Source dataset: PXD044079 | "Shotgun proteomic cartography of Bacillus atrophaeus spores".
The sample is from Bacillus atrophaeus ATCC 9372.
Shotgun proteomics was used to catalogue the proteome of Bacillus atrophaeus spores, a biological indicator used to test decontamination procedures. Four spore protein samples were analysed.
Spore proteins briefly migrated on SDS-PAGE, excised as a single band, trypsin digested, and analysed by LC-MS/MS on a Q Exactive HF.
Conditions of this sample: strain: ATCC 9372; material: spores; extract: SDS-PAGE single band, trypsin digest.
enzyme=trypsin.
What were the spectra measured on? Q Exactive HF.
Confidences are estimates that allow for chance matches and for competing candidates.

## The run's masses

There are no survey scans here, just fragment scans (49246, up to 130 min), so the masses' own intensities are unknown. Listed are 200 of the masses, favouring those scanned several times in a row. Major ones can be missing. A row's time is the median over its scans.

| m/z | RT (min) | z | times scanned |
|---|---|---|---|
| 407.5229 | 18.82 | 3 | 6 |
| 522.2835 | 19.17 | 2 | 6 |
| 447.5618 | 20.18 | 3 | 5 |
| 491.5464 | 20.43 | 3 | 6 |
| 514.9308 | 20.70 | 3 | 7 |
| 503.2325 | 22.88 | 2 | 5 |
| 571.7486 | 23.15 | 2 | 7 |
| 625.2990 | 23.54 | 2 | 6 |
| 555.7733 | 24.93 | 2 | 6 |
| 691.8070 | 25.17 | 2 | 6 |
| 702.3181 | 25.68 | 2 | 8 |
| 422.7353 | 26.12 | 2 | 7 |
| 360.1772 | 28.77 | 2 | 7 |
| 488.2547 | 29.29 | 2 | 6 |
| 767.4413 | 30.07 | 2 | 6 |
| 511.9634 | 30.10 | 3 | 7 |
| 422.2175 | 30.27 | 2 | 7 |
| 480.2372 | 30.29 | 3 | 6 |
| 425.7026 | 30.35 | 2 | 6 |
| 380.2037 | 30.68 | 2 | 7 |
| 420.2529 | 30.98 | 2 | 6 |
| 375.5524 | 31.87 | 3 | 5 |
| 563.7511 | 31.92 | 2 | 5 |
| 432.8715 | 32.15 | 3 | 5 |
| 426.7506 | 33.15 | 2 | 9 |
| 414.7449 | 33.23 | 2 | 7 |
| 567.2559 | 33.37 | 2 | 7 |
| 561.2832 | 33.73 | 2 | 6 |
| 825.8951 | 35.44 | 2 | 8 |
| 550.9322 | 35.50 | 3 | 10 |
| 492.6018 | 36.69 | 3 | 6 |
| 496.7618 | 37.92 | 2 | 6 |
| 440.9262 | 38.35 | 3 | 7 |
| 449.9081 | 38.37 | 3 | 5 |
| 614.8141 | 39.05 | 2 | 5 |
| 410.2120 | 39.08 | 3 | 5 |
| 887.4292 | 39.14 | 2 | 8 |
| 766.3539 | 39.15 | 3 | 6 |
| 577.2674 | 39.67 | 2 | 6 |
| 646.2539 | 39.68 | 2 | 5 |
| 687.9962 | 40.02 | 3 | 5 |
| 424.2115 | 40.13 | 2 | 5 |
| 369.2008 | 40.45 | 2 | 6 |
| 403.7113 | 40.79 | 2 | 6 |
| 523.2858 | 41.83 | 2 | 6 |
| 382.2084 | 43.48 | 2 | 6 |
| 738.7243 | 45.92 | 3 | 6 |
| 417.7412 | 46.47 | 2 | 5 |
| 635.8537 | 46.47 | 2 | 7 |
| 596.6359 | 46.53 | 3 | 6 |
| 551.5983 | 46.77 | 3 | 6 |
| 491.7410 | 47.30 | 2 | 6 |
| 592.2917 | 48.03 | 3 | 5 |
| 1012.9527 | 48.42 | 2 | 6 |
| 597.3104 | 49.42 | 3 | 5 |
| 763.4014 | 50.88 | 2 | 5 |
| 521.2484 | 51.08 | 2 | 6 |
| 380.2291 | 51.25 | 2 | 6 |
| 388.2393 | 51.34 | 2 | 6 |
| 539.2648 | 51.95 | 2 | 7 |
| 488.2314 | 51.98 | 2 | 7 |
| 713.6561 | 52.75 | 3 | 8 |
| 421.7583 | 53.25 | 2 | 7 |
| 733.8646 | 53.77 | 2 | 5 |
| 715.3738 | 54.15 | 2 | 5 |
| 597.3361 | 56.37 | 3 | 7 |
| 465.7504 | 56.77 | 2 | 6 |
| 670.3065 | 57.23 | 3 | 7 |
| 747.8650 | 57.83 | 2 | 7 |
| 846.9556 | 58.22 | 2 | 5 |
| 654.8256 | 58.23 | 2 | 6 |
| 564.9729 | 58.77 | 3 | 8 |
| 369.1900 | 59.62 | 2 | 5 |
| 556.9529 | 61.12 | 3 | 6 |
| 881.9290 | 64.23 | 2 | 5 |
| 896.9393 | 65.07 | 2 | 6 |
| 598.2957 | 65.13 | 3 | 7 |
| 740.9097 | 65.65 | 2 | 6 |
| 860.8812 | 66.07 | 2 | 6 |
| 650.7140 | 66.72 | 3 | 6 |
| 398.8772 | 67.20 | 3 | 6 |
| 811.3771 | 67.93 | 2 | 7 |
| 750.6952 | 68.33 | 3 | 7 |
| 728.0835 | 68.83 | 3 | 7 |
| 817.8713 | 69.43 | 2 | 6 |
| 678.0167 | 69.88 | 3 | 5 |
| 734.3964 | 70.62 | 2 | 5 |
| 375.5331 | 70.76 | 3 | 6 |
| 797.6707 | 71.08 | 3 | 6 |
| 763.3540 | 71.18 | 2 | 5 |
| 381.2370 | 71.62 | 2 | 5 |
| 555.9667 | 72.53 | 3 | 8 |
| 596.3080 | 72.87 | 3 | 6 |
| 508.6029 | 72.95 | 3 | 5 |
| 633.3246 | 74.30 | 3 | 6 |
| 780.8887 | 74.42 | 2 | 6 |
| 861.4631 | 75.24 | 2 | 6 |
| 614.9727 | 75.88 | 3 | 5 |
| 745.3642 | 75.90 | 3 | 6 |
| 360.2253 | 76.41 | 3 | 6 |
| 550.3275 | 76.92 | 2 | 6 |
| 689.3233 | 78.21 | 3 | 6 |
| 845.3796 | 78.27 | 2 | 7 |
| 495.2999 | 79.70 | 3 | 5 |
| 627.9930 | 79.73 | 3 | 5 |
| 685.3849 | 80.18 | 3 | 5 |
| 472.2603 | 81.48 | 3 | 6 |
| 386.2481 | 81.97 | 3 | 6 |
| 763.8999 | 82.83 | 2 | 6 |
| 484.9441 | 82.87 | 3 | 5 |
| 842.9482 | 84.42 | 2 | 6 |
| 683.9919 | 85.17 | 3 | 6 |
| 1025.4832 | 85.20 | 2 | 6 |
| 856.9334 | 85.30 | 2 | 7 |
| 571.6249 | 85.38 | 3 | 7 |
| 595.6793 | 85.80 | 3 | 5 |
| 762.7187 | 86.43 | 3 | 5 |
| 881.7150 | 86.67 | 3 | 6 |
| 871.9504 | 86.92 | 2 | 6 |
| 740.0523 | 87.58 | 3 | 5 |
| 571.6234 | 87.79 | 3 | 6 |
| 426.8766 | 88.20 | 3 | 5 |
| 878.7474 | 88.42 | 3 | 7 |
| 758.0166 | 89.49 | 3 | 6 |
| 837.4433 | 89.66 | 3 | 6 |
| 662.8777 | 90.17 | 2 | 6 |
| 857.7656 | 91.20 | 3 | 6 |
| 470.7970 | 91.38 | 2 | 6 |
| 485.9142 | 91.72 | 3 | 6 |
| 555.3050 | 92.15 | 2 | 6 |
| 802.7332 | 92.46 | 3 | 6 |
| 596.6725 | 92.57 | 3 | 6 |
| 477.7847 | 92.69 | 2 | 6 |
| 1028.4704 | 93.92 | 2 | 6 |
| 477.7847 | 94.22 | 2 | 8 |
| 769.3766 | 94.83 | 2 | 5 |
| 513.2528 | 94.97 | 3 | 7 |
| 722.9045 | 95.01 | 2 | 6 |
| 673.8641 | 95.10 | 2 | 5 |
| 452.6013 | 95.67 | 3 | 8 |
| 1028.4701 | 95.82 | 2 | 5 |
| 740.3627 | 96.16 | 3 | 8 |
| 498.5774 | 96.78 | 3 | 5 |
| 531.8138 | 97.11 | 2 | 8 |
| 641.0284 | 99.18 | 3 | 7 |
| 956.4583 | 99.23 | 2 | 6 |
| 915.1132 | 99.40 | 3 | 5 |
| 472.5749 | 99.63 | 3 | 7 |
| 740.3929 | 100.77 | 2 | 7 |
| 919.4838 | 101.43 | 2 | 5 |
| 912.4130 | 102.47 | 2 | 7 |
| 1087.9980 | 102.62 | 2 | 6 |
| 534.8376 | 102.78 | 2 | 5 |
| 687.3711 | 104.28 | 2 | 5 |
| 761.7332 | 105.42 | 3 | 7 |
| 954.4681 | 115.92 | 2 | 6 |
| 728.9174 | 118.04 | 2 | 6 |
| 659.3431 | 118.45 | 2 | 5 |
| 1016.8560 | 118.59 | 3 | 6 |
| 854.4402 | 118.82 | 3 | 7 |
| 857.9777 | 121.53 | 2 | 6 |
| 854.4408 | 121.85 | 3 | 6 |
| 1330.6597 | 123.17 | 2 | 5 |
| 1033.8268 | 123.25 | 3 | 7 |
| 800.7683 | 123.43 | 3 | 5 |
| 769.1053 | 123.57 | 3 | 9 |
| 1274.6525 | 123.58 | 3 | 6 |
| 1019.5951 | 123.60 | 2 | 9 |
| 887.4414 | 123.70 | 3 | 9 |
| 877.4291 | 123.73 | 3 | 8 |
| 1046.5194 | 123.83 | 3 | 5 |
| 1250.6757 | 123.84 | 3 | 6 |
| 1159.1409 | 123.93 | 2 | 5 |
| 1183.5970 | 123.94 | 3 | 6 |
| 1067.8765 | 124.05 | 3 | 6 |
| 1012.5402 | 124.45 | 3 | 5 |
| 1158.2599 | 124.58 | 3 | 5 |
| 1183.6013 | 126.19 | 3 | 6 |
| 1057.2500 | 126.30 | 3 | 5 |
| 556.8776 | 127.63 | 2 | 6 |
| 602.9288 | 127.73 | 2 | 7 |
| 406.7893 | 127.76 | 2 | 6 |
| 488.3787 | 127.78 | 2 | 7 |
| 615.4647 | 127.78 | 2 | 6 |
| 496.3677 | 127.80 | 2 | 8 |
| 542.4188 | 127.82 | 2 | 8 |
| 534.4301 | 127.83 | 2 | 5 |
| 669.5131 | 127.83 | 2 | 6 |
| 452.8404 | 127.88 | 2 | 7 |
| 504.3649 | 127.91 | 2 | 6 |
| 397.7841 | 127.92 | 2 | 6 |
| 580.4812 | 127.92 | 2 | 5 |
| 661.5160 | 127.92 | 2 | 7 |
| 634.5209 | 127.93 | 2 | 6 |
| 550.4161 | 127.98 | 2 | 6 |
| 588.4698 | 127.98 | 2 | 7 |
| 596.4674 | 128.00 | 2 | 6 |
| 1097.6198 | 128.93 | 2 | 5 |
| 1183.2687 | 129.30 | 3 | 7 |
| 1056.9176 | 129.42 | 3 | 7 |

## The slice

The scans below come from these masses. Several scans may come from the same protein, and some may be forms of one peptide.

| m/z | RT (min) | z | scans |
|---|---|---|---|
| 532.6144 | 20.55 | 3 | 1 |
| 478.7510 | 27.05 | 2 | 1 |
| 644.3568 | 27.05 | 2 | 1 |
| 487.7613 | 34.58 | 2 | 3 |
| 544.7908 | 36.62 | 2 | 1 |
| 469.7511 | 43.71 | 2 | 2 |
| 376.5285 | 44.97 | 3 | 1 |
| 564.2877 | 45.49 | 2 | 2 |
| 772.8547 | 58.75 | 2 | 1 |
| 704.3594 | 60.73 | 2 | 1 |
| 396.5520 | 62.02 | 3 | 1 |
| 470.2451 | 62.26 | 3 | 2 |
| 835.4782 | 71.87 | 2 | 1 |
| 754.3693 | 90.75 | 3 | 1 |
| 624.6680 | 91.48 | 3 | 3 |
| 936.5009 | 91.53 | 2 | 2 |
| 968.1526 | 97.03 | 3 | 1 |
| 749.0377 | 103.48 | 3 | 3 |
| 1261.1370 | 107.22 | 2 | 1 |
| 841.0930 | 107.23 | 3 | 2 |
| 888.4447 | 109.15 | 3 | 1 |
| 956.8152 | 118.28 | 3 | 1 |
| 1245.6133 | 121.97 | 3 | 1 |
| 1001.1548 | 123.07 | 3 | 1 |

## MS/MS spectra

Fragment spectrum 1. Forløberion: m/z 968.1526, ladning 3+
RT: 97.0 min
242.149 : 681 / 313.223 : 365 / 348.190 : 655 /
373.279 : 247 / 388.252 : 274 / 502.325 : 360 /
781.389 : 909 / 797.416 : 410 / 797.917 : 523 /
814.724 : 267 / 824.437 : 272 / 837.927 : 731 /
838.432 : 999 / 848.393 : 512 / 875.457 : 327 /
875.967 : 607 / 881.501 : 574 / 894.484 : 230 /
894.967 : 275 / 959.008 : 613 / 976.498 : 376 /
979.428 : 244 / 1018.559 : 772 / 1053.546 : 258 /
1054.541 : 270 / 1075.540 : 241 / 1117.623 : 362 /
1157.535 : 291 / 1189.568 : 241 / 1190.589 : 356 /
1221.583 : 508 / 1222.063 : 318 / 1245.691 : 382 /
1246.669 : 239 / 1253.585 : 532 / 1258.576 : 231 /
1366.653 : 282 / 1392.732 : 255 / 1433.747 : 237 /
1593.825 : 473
Best hit: IAYLKDELQFDEAINYKTEDDIQK (0.90)
Annotation:
348.190	b(3)+
1253.585	y(10)+
848.393	y(7)+
1221.583	y(20)++
976.498	y(8)+
1157.535	y(19)++
388.252	y(3)+
Looks chimeric with: AIGVSNFQVHHLEELLK, 2+, precursor 967.53. Ions: b(3)+ 242.149, y(3)+ 373.279, y(4)+ 502.325, y(7)+ 881.501, y(8)+ 1018.559, b(10)+ 1053.546, y(10)+ 1245.691, y(13)+ 1593.825

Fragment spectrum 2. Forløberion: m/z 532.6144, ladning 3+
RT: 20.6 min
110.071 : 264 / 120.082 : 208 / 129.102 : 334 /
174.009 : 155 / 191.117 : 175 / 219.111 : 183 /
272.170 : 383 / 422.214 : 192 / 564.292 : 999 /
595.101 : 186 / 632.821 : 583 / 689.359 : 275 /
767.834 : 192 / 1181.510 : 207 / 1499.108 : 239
Best hit: AFIHPSERKEEPR (0.90)
Annotation:
564.292	y(9)++
632.821	y(10)++
272.170	y(2)+
689.359	y(11)++
110.071	Imm-H
120.082	Imm-F
422.214	y(10)+++
219.111	b(2)+
191.117	a(2)+

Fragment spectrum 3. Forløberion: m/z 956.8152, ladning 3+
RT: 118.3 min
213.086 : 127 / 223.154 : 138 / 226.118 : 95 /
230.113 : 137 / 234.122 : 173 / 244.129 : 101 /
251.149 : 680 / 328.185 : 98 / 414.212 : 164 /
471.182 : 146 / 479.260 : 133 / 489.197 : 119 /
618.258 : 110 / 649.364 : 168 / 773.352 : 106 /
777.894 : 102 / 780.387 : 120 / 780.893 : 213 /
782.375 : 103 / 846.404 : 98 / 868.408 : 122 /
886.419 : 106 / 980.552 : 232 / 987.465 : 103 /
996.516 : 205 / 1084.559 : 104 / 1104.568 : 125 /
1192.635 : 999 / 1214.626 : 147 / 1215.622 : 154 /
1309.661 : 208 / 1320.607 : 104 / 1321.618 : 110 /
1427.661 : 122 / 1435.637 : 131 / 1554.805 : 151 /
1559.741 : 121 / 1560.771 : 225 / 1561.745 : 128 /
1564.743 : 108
Best hit: LHYEETITEGFDKIPDAFLGLFQGK (0.90)
Annotation:
1192.635	y(11)+
251.149	b(2)+
980.552	y(9)+
1309.661	y(23)++
649.364	y(6)+
414.212	b(3)+
223.154	a(2)+
479.260	y(4)+
1435.637	b(12)+
213.086	int(PD)
868.408	b(7)-H2O+
1321.618	b(11)+ isotope
886.419	b(7)+
773.352	b(6)+
1320.607	b(11)+
987.465	b(8)+
782.375	b(13)++
244.129	int(DK)

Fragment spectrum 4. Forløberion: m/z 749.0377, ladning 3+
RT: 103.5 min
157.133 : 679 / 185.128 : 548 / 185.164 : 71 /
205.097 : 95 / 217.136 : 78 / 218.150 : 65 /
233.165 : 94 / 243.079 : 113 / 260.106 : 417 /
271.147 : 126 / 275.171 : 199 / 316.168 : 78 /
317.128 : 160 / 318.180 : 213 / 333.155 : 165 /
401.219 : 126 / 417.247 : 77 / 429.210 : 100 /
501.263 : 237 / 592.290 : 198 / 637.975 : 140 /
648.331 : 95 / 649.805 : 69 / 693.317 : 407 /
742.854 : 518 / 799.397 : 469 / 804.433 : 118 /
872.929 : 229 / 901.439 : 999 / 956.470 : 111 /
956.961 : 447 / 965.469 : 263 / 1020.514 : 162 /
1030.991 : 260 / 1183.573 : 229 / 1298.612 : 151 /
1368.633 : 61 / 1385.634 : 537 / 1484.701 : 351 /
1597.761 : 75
Best hit: ALMQGFIVSDYSERFPEGAK (0.99)
Annotation:
901.439	y(16)++
157.133	a(2)+
185.128	b(2)+
1385.634	y(12)+
742.854	y(13)++
956.961	y(17)-NH3++
260.106	int(MQ)
693.317	y(12)++
1484.701	y(13)+
965.469	y(17)++
1030.991	y(18)++
501.263	y(5)+
1183.573	y(10)+
872.929	b(15)++
318.180	int(GFI)
275.171	y(3)+
592.290	y(10)++
333.155	int(QGF)
1020.514	y(9)+
317.128	int(MQG)
1298.612	y(11)+
804.433	y(7)+
956.470	y(17)-H2O++
648.331	y(6)+
205.097	int(GF)
316.168	b(3)+
417.247	int(GFIV)
1597.761	b(14)+
649.805	y(11)++
218.150	y(2)+

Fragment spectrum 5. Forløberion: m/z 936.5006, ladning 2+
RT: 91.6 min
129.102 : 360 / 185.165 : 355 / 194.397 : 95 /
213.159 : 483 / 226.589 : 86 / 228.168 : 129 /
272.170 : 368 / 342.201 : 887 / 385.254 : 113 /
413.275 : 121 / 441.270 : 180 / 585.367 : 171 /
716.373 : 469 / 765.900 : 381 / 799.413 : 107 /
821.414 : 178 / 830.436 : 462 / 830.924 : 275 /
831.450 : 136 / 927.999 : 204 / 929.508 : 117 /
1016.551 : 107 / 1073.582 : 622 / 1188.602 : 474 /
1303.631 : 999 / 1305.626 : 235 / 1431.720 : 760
Best hit: VIEVKDDGSVNMSLLPR (0.99)
Annotation:
1303.631	y(12)+
342.201	b(3)+
1431.720	y(13)+
1073.582	y(10)+
213.159	b(2)+
1188.602	y(11)+
716.373	y(13)++
765.900	y(14)++
272.170	y(2)+
185.165	a(2)+
441.270	b(4)+
821.414	y(15)-H2O++
585.367	y(5)+
228.168	int(VK)
413.275	a(4)+
929.508	y(8)+
385.254	y(3)+
799.413	b(7)+
1016.551	y(9)+

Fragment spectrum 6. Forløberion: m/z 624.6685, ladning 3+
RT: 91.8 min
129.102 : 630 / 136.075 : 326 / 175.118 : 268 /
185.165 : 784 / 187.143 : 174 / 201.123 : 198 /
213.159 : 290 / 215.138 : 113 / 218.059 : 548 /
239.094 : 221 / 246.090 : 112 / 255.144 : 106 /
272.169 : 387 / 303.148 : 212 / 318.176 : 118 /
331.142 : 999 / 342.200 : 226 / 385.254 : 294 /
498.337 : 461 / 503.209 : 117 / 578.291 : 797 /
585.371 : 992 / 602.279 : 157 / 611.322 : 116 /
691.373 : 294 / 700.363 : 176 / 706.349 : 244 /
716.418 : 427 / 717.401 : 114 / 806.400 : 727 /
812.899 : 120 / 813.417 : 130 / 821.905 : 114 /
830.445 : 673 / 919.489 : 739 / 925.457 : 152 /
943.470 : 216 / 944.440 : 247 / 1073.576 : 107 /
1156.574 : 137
The same neutral mass as scan 5, at another charge and at about the same time. Recurring here: that scan's b(2)+, b(3)+, y(2)+, y(3)+, y(5)+ and y(10)+.
Best hit: VIEVKDDGSVNMSLLPR (0.99)
Annotation:
585.371	y(5)+
185.165	a(2)+
830.445	y(7)+
498.337	y(4)+
716.418	y(6)+
272.169	y(2)+
385.254	y(3)+
213.159	b(2)+
175.118	y(1)+
342.200	b(3)+
943.470	b(9)+
201.123	int(SL)
925.457	b(9)-H2O+
1156.574	b(11)+
813.417	y(7)-NH3+
821.905	y(15)-NH3++
246.090	int(NM)
1073.576	y(10)+
255.144	y(2)-NH3+

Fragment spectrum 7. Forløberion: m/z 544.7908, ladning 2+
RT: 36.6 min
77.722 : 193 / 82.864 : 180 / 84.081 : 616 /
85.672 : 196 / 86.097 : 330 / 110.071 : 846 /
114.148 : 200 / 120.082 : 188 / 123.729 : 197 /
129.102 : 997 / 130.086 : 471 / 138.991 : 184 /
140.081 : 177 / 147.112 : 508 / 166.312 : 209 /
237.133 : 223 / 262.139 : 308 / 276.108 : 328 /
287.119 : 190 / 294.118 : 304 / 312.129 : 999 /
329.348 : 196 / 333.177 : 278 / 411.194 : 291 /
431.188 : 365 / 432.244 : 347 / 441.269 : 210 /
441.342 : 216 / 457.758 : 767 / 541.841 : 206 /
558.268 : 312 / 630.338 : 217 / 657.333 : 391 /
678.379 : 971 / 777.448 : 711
Best hit: SSHVFVVADK (0.99)
Annotation:
312.129	b(3)+
129.102	y(1)-H2O+
678.379	y(6)+
110.071	Imm-H
457.758	y(8)++
777.448	y(7)+
84.081	Imm-K-NH3
147.112	y(1)+
130.086	y(1)-NH3+
657.333	b(6)+
432.244	y(4)+
558.268	b(5)+
262.139	y(2)+
294.118	b(3)-H2O+
411.194	b(4)+
333.177	y(3)+
237.133	int(HV)
120.082	Imm-F

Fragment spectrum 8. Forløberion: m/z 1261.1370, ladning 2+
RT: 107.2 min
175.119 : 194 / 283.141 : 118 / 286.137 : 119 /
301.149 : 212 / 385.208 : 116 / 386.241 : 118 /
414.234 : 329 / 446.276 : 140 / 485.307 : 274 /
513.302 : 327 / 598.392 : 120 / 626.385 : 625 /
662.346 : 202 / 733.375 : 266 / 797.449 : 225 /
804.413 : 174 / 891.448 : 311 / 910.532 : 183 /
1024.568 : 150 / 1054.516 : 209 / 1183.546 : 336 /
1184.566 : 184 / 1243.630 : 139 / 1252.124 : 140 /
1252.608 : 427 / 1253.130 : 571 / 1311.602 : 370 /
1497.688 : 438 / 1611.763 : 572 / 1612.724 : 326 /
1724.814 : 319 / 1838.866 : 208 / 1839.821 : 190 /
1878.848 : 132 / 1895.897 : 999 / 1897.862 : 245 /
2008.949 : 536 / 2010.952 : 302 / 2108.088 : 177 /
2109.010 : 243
Best hit: KGDIVIGNLNWQEYSAASESALR (0.99)
Annotation:
1895.897	y(17)+
626.385	b(6)+
1611.763	y(14)+
2008.949	y(18)+
1497.688	y(13)+
1252.608	p-NH3++
1311.602	y(12)+
1183.546	y(11)+
414.234	b(4)+
513.302	b(5)+
1724.814	y(15)+
891.448	y(9)+
485.307	a(5)+
733.375	y(7)+
797.449	b(8)+
301.149	b(3)+
1054.516	y(10)+
1838.866	y(16)+
662.346	y(6)+
175.119	y(1)+
910.532	b(9)+
804.413	y(8)+
1024.568	b(10)+
1252.124	p-H2O++
446.276	y(4)+
1878.848	y(17)-NH3+
598.392	a(6)+
286.137	int(GDI)
283.141	b(3)-H2O+
386.241	a(4)+
385.208	int(GDIV)

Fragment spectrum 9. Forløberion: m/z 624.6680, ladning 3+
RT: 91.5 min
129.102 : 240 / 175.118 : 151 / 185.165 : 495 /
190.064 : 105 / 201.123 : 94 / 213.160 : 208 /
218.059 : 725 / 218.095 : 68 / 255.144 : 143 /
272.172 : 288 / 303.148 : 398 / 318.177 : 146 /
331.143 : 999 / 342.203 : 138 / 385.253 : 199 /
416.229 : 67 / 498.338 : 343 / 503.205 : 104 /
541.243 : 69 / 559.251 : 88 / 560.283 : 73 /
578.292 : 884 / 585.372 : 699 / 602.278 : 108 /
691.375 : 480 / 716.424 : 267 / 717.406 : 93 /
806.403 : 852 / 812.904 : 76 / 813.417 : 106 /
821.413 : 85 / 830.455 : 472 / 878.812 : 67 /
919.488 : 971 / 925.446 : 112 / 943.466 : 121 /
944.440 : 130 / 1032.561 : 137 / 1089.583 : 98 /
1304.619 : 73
Same precursor as scan 6 and at about the same time. Recurring here: scan 6's b(3)+, b(9)+, y(1)+, y(2)+, y(3)+, y(4)+, y(5)+ and y(7)+.
Best hit: VIEVKDDGSVNMSLLPR (0.99)
Annotation:
585.372	y(5)+
185.165	a(2)+
830.455	y(7)+
498.338	y(4)+
272.172	y(2)+
213.160	b(2)+
385.253	y(3)+
175.118	y(1)+
255.144	y(2)-NH3+
342.203	b(3)+
943.466	b(9)+
813.417	y(7)-NH3+
821.413	y(15)-H2O++

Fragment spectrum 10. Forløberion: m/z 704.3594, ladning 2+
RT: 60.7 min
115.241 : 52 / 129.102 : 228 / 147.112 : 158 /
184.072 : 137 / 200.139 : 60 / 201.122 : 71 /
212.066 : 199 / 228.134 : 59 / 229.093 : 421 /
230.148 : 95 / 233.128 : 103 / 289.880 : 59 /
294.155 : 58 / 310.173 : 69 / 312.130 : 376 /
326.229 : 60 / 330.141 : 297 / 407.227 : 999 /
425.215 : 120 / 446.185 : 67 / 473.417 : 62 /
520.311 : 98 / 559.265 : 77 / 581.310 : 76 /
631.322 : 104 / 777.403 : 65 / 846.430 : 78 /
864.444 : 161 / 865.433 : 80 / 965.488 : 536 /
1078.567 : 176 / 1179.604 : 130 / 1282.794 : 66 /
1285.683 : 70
Best hit: NNTITSEQIPYK (0.99)
Annotation:
407.227	y(3)+
965.488	y(8)+
229.093	b(2)+
312.130	b(3)-H2O+
330.141	b(3)+
129.102	y(1)-H2O+
212.066	b(2)-NH3+
1078.567	y(9)+
864.444	y(7)+
147.112	y(1)+
1179.604	y(10)+
425.215	b(4)-H2O+
520.311	y(4)+
846.430	y(7)-H2O+
581.310	y(10)-H2O++
310.173	y(2)+
446.185	int(TSEQ)
777.403	y(6)+

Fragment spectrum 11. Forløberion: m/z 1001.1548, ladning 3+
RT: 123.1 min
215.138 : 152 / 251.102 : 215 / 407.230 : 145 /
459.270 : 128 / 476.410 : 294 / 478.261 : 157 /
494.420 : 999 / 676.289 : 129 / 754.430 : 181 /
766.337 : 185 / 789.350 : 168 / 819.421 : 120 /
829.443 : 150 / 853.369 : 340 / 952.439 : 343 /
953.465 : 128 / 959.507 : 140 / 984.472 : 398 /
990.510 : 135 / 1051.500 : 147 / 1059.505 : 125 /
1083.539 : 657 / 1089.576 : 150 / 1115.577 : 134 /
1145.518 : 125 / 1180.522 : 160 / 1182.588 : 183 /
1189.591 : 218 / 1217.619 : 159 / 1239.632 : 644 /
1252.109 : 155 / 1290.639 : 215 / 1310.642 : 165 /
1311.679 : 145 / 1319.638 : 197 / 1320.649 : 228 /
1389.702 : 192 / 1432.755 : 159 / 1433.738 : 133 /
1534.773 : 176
Best hit: IMDGQMLNELSSEELAGVVDDVYVFAR with an M+1 precursor (0.90)
Annotation:
1083.539	y(9)+
1239.632	y(11)+
984.472	y(8)+
1182.588	y(10)+
754.430	y(6)+
1534.773	y(14)-H2O+
789.350	b(7)+
1310.642	y(12)+
676.289	b(6)+
1145.518	b(10)+

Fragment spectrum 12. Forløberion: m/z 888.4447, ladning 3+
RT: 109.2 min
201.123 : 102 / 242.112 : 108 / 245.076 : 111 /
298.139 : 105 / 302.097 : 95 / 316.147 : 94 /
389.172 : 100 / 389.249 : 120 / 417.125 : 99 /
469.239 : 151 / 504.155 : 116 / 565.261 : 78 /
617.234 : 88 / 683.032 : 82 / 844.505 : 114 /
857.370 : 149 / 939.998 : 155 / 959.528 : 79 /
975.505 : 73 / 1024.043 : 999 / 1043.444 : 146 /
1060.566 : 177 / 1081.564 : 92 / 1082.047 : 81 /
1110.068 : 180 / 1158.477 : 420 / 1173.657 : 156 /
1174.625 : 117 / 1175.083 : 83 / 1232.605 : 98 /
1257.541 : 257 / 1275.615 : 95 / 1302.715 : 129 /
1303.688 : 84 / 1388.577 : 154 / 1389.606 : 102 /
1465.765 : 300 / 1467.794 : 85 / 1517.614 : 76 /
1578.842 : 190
Best hit: ISDEGDPASNVIYELTDNNKVTIR (0.99)
Annotation:
1024.043	y(18)++
1465.765	y(12)+
1578.842	y(13)+
1110.068	y(20)++
1060.566	y(9)+
1173.657	y(10)+
939.998	y(16)++
469.239	int(PASNV)
1302.715	y(11)+
389.249	y(3)+
844.505	y(7)+
245.076	int(DE)
298.139	b(3)-H2O+
201.123	b(2)+
417.125	int(DEGD)
1275.615	y(23)++
302.097	int(DEG)
316.147	b(3)+
1081.564	y(19)++
617.234	b(6)+
959.528	y(8)+
975.505	y(17)++
Looks chimeric with: TSAEMVDWYEEMASK, 2+, precursor 888.88. Ions: y(5)+ 565.261, y(7)+ 857.370, y(8)+ 1043.444, y(9)+ 1158.477, y(10)+ 1257.541, y(11)+ 1388.577

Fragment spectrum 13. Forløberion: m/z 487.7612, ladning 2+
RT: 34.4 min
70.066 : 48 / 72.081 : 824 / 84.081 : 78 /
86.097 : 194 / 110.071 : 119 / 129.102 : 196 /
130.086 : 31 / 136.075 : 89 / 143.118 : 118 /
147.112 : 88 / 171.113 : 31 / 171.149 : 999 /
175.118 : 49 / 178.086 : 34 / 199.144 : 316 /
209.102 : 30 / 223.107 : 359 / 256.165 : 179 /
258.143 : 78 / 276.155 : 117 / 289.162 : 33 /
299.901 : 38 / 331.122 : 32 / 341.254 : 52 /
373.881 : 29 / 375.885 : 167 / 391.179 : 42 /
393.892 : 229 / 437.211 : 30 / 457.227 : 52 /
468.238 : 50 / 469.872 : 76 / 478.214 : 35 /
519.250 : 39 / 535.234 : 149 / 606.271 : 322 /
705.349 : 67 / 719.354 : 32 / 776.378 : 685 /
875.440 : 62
Best hit: VVGIAGSDEK (0.99)
Annotation:
171.149	a(2)+
72.081	Imm-V
776.378	y(8)+
606.271	y(6)+
199.144	b(2)+
129.102	y(1)-H2O+
86.097	Imm-L/I
256.165	b(3)+
535.234	y(5)+
143.118	int(GI-CO)
276.155	y(2)+
147.112	y(1)+
84.081	Imm-K-NH3
258.143	y(2)-H2O+
875.440	y(9)+
391.179	y(3)+
478.214	y(4)+
331.122	int(AGSD)
719.354	y(7)+
171.113	int(GI)
130.086	y(1)-NH3+

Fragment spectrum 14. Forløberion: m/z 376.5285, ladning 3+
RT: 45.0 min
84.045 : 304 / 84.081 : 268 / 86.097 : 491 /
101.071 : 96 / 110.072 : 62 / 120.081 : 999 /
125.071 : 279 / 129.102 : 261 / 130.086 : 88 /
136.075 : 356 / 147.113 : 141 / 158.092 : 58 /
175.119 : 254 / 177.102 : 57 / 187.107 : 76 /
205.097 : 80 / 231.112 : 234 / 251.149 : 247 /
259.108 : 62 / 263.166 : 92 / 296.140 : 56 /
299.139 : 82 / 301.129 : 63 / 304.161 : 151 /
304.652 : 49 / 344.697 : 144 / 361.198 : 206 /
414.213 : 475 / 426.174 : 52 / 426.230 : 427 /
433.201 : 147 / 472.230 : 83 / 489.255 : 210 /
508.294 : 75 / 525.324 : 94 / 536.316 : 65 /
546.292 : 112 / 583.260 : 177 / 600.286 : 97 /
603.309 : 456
Best hit: IHYPQQWR (0.98)
Annotation:
86.097	Imm-L/I
414.213	b(3)+
136.075	Imm-Y
84.045	Imm-Q-NH3
175.119	y(1)+
251.149	b(2)+
489.255	y(3)+
361.198	y(2)+
600.286	y(4)-NH3+
101.071	Imm-Q
472.230	y(3)-NH3+
110.072	Imm-H
158.092	y(1)-NH3+

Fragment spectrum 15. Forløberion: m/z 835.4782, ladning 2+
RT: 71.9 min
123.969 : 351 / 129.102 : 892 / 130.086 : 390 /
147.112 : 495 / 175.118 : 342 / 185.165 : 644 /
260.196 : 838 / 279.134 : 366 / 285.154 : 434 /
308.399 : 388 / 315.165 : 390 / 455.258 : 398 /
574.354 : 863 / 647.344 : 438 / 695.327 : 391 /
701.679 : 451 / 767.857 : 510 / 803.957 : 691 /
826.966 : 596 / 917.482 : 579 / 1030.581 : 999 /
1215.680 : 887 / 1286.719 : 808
Best hit: VGVQAGKIEVDGASVIK (0.90)
Annotation:
1030.581	y(10)+
129.102	a(2)+
1215.680	y(12)+
574.354	y(6)+
260.196	y(2)+
1286.719	y(13)+
826.966	p-NH3++
917.482	y(9)+
147.112	y(1)+
647.344	b(14)-H2O++
285.154	int(GVQ)
455.258	b(5)+
315.165	int(GASV)
130.086	y(1)-NH3+

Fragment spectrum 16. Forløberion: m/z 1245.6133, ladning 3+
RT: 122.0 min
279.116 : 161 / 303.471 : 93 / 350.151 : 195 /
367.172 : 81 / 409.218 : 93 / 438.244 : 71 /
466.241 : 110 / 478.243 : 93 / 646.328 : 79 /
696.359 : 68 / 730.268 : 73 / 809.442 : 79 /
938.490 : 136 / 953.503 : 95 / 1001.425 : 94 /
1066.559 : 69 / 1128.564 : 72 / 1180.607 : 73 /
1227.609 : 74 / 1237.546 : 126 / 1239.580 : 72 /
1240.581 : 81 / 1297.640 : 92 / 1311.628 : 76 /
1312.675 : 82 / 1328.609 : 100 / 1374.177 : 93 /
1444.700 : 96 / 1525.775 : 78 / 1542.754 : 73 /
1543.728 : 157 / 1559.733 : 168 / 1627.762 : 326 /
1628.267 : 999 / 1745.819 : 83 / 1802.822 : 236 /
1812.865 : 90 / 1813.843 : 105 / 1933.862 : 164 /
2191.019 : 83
Best hit: MFAKPAPEDIISELFTEASEDVMNKELTGTVYR with an M+3 precursor (0.90)
Annotation:
1628.267	y(29)++ isotope
1627.762	y(29)++
350.151	b(3)+
279.116	b(2)+
1543.728	y(27)++
938.490	y(8)+
478.243	b(4)+
1812.865	y(16)+
646.328	b(6)+
809.442	y(7)+
1525.775	y(13)+
1542.754	b(14)+
1180.607	y(10)+
1066.559	y(9)+
696.359	y(6)+

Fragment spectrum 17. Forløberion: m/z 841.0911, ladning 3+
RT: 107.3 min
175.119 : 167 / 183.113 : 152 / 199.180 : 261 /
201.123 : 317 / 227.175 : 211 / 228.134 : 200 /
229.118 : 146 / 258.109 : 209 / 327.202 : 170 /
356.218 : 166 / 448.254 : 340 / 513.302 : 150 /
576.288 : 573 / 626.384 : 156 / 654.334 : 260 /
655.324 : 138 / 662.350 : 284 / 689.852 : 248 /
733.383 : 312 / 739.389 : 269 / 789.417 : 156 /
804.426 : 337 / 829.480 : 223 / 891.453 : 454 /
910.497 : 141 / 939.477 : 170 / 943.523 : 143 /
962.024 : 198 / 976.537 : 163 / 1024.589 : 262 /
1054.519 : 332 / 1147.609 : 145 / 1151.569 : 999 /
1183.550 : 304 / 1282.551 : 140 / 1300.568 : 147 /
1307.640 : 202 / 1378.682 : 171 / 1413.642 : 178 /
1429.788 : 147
Same neutral mass as scan 8, at another charge and at about the same time. The peaks in common include that scan's b(10)+, y(1)+, y(6)+, y(7)+, y(8)+, y(9)+, y(10)+ and y(11)+.
Best hit: KGDIVIGNLNWQEYSAASESALR (0.90)
Annotation:
891.453	y(9)+
804.426	y(8)+
1054.519	y(10)+
733.383	y(7)+
1183.550	y(11)+
662.350	y(6)+
1024.589	b(10)+
175.119	y(1)+
626.384	b(6)+
513.302	b(5)+

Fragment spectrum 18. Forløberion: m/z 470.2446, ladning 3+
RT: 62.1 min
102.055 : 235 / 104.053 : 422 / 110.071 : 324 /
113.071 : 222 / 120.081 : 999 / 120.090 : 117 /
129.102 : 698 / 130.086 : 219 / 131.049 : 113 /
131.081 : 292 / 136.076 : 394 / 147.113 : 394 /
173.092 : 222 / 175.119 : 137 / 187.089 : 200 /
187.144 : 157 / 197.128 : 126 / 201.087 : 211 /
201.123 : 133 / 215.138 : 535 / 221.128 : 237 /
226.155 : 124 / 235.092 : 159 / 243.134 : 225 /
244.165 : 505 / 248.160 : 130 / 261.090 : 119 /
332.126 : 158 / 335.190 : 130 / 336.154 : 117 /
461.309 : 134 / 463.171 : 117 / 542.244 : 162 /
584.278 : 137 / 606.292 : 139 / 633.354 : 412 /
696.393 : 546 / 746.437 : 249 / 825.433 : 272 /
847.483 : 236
Best hit: MMEAVTLGDVSKK (0.99)
Annotation:
129.102	y(1)-H2O+
104.053	Imm-M
633.354	y(6)+
147.113	y(1)+
746.437	y(7)+
847.483	y(8)+
102.055	Imm-E
130.086	y(1)-NH3+
235.092	a(2)+
332.126	int(MEA)
461.309	y(4)+
463.171	b(4)+

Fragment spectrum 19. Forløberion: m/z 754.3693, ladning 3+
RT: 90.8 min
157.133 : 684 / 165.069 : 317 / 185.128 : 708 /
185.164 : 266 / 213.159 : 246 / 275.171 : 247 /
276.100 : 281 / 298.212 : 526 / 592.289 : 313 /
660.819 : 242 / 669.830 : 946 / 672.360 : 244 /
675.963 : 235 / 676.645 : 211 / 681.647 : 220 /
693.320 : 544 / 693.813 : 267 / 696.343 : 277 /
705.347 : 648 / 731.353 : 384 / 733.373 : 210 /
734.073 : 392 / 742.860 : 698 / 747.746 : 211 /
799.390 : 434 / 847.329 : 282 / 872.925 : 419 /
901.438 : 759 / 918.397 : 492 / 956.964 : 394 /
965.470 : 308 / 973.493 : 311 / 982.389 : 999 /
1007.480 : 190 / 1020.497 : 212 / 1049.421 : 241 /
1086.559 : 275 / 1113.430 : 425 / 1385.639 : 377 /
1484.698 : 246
Relative to scan 4, the neutral mass is about 15.99 Da heavier. Recurring here: scan 4's y(9)+, y(10)++, y(12)+, y(12)++, y(13)+, y(13)++, y(16)++ and y(17)++.
Best hit: ALM[Oxidation]QGFIVSDYSERFPEGAK (0.99)
Annotation:
901.438	y(16)++
185.128	b(2)+
742.860	y(13)++
157.133	a(2)+
693.320	y(12)++
799.390	y(14)++
872.925	y(15)++
956.964	y(17)-NH3++
1385.639	y(12)+
592.289	y(10)++
965.470	y(17)++
276.100	int(M[Oxidation]Q)
185.164	int(IV-CO)
275.171	y(3)+
213.159	int(IV)
1484.698	y(13)+
1020.497	y(9)+

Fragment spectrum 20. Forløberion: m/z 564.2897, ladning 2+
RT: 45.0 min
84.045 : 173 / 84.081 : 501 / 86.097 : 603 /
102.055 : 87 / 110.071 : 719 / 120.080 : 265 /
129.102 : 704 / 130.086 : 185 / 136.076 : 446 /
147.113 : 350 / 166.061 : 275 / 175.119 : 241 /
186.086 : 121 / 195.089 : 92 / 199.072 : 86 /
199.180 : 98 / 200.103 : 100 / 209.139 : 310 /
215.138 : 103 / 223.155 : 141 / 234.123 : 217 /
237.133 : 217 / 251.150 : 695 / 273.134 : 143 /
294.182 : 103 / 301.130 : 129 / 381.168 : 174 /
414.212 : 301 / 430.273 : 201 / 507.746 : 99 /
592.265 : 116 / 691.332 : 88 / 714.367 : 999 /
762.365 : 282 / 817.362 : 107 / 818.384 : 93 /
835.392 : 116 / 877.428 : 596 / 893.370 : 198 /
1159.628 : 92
The same neutral mass as scan 14, in a different charge state and at about the same time. Recurring here: that scan's b(2)+, b(3)+ and y(1)+.
Best hit: IHYPQQWR (0.98)
Annotation:
714.367	y(5)+
110.071	Imm-H
251.150	b(2)+
86.097	Imm-L/I
877.428	y(6)+
136.076	Imm-Y
414.212	b(3)+
175.119	y(1)+
84.045	Imm-Q-NH3
273.134	int(HY-CO)
223.155	a(2)+
301.130	int(HY)
507.746	y(7)++

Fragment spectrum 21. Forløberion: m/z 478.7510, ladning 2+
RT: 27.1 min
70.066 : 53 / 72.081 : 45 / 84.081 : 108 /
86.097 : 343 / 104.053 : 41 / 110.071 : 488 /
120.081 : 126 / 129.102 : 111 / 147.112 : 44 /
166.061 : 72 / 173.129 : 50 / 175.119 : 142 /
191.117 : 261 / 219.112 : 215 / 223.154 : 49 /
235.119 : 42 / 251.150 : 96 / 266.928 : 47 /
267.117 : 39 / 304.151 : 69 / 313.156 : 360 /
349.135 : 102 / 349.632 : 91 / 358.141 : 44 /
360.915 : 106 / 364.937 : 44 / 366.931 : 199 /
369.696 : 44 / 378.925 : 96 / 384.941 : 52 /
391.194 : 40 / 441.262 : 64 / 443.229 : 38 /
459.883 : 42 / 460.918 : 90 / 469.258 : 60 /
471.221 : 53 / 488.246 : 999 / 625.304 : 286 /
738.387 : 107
Compared with scan 2, the neutral mass is about 639.33 Da lighter. Recurring here: that scan's b(2)+. Moved by the same mass, divided by the ion's charge: that scan's y(10)++ to 313.156 (y(5)++ here), y(11)++ to 369.696 (y(6)++ here).
Best hit: AFIHPSER (0.99)
Annotation:
488.246	y(4)+
110.071	Imm-H
313.156	y(5)++
86.097	Imm-L/I
625.304	y(5)+
191.117	a(2)+
219.112	b(2)+
175.119	y(1)+
120.081	Imm-F
738.387	y(6)+
251.150	int(IH)
304.151	y(5)-H2O++
441.262	a(4)+
469.258	b(4)+
471.221	y(4)-NH3+
70.066	Imm-P
223.154	int(IH-CO)
369.696	y(6)++
235.119	int(HP)
391.194	y(3)+
443.229	y(7)++

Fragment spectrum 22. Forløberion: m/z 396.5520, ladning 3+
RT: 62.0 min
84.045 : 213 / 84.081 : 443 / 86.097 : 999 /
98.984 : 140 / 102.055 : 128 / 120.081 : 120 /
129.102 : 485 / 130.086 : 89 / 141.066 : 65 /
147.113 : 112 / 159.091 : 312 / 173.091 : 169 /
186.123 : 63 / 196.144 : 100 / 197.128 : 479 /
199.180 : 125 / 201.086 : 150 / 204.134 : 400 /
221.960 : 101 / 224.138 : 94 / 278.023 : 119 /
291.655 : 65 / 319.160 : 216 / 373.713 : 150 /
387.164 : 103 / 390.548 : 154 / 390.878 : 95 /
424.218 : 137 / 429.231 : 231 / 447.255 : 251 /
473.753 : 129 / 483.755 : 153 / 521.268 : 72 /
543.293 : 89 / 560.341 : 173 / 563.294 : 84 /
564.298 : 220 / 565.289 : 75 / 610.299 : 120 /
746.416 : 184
Best hit: QLAEWLKDGK (0.99)
Annotation:
86.097	Imm-L/I
129.102	y(1)-H2O+
84.081	Imm-K-NH3
204.134	y(2)+
159.091	Imm-W
447.255	y(4)+
429.231	y(7)-H2O++
319.160	y(3)+
84.045	Imm-E-H2O
746.416	y(6)+
560.341	y(5)+
173.091	int(AE-CO)
390.548	p-H2O+++
483.755	b(8)-H2O++
373.713	y(6)++
201.086	int(AE)
424.218	b(4)-H2O+
473.753	y(8)++
102.055	Imm-E
610.299	b(5)-H2O+
147.113	y(1)+
387.164	int(AEW)
390.878	p-NH3+++
224.138	b(2)-H2O+
130.086	y(1)-NH3+
543.293	int(WLKD)
521.268	b(9)++
186.123	y(2)-H2O+

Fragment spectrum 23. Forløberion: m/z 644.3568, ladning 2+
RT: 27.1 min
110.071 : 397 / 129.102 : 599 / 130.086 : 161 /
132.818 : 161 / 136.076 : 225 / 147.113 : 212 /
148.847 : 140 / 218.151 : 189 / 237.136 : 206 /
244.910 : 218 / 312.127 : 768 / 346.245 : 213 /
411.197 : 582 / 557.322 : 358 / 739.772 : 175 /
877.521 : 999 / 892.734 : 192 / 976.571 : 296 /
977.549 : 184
Relative to scan 7, this peptide measures about 199.13 Da heavier. Recurring here: scan 7's b(3)+, b(4)+ and y(1)+. Moved by the same mass, divided by the ion's charge: scan 7's y(6)+ to 877.521 (y(8)+ here), y(7)+ to 976.571 (y(9)+ here), y(8)++ to 557.322 (y(10)++ here).
Best hit: SSHVFVVADKAK (0.99)
Annotation:
877.521	y(8)+
312.127	b(3)+
129.102	y(1)-H2O+
411.197	b(4)+
110.071	Imm-H
557.322	y(10)++
976.571	y(9)+
346.245	y(3)+
147.113	y(1)+
237.136	int(HV)
218.151	y(2)+
130.086	y(1)-NH3+

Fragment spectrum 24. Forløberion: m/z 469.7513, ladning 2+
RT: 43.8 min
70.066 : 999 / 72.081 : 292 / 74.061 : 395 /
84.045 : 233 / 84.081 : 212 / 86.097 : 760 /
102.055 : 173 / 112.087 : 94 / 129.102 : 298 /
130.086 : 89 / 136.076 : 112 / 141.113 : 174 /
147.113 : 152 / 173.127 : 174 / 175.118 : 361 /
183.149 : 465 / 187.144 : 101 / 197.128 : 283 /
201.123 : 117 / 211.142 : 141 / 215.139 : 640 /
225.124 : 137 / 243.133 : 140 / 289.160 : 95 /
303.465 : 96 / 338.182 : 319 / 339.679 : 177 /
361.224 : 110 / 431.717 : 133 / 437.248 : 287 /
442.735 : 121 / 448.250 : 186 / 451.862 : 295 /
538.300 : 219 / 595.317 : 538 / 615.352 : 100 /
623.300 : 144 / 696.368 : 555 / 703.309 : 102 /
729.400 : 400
Best hit: ELTGTVYR (0.99)
Annotation:
86.097	Imm-L/I
215.139	a(2)+
696.368	y(6)+
595.317	y(5)+
74.061	Imm-T
175.118	y(1)+
338.182	y(2)+
72.081	Imm-V
437.248	y(3)+
84.045	Imm-E-H2O
538.300	y(4)+
339.679	y(6)-H2O++
173.127	int(TV-CO)
102.055	a(1)+
243.133	b(2)+
225.124	b(2)-H2O+
201.123	int(TV)
136.076	Imm-Y
289.160	y(5)-H2O++
112.087	Imm-R-NH3

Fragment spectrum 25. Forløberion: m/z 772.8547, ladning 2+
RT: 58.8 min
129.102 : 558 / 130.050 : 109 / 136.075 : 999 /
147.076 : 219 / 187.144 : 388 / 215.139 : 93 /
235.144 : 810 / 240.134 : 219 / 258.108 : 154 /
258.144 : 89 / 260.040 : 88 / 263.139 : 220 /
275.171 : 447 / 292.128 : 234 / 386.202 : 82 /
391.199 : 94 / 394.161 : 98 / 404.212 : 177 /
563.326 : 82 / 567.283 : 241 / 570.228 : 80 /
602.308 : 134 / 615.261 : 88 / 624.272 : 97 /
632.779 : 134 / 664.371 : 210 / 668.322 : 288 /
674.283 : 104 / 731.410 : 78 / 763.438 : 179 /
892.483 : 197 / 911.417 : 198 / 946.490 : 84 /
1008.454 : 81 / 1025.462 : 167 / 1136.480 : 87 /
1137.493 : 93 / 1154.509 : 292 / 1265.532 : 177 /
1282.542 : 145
Best hit: VYQENGWTYEKQ (0.99)
Annotation:
136.075	Imm-Y
235.144	a(2)+
275.171	y(2)+
1154.509	y(9)+
668.322	y(5)+
567.283	y(4)+
292.128	int(YQ)
263.139	b(2)+
147.076	y(1)+
911.417	y(7)+
1265.532	y(10)-NH3+
404.212	y(3)+
1025.462	y(8)+
258.108	int(QE)
632.779	y(10)-H2O++
130.050	y(1)-NH3+
674.283	b(6)-NH3+
394.161	int(TYE)
391.199	b(3)+
1137.493	y(9)-NH3+
258.144	y(2)-NH3+
386.202	y(3)-H2O+
Looks chimeric with: TINSTKEYATSDIEVTYRPK, 3+, precursor 772.73. Ions: b(2)+ 215.139, y(4)+ 563.326, y(5)+ 664.371, y(6)+ 763.438, y(7)+ 892.483

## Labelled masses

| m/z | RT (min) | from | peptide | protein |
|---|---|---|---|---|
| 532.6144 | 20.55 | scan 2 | AFIHPSERKEEPR | RNA-binding protein (A0ABM5LUR0) |
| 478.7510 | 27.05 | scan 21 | AFIHPSER | RNA-binding protein (A0ABM5LUR0) |
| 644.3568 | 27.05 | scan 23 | SSHVFVVADKAK | GerA germination receptor protein (A0ABM5M118) |
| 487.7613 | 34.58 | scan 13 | VVGIAGSDEK | Oxidoreductase (A0ABM5LU34) |
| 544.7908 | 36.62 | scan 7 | SSHVFVVADK | GerA germination receptor protein (A0ABM5M118) |
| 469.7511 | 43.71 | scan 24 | ELTGTVYR | RNA-binding protein (A0ABM5LUR0) |
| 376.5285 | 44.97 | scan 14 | IHYPQQWR | GerA germination receptor protein (A0ABM5M118) |
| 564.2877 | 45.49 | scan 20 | IHYPQQWR | GerA germination receptor protein (A0ABM5M118) |
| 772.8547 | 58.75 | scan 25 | VYQENGWTYEKQ | RNA-binding protein (A0ABM5LUR0) |
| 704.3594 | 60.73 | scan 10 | NNTITSEQIPYK | Permease (A0ABN3ZFQ2) |
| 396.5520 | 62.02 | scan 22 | QLAEWLKDGK | Oxidoreductase (A0ABM5LU34) |
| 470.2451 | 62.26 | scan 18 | MMEAVTLGDVSKK | GerA germination receptor protein (A0ABM5M118) |
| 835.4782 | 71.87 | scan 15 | VGVQAGKIEVDGASVIK | GerA germination receptor protein (A0ABM5M118) |
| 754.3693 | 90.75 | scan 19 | ALM[Oxidation]QGFIVSDYSERFPEGAK | Oxidoreductase (A0ABM5LU34) |
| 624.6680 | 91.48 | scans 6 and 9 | VIEVKDDGSVNMSLLPR | RNA-binding protein (A0ABM5LUR0) |
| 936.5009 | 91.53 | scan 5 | VIEVKDDGSVNMSLLPR | RNA-binding protein (A0ABM5LUR0) |
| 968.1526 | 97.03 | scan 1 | IAYLKDELQFDEAINYKTEDDIQK | Oxidoreductase (A0ABM5LU34) |
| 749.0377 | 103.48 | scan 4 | ALMQGFIVSDYSERFPEGAK | Oxidoreductase (A0ABM5LU34) |
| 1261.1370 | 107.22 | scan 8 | KGDIVIGNLNWQEYSAASESALR | Oxidoreductase (A0ABM5LU34) |
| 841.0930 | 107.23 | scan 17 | KGDIVIGNLNWQEYSAASESALR | Oxidoreductase (A0ABM5LU34) |
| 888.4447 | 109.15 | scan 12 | ISDEGDPASNVIYELTDNNKVTIR | GerA germination receptor protein (A0ABM5M118) |
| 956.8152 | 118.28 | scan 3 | LHYEETITEGFDKIPDAFLGLFQGK | Oxidoreductase (A0ABM5LU34) |
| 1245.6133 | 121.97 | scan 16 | MFAKPAPEDIISELFTEASEDVMNKELTGTVYR with an M+3 precursor | RNA-binding protein (A0ABM5LUR0) |
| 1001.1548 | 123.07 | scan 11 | IMDGQMLNELSSEELAGVVDDVYVFAR with an M+1 precursor | P-type calcium transport ATPase (A0ABN3ZBE9) |

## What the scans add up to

- Scans 1, 3, 4, 8, 13, 17, 19 and 22: 6 peptides of Oxidoreductase (BATR1942_01325, A0ABM5LU34). These scans cover residues 89-111, 174-207 and 273-327 of its 343 residues.
- Scans 2, 5, 6, 9, 16, 21, 24 and 25: 6 peptides of RNA-binding protein (BATR1942_03150, A0ABM5LUR0). These scans cover residues 128-160, 176-188, 197-213 and 271-282 of its 282 residues.
- Scans 7, 12, 14, 15, 18, 20 and 23: 6 peptides of GerA germination receptor protein (BATR1942_14455, A0ABM5M118). These scans cover residues 128-139, 144-180, 192-208 and 332-339 of its 372 residues.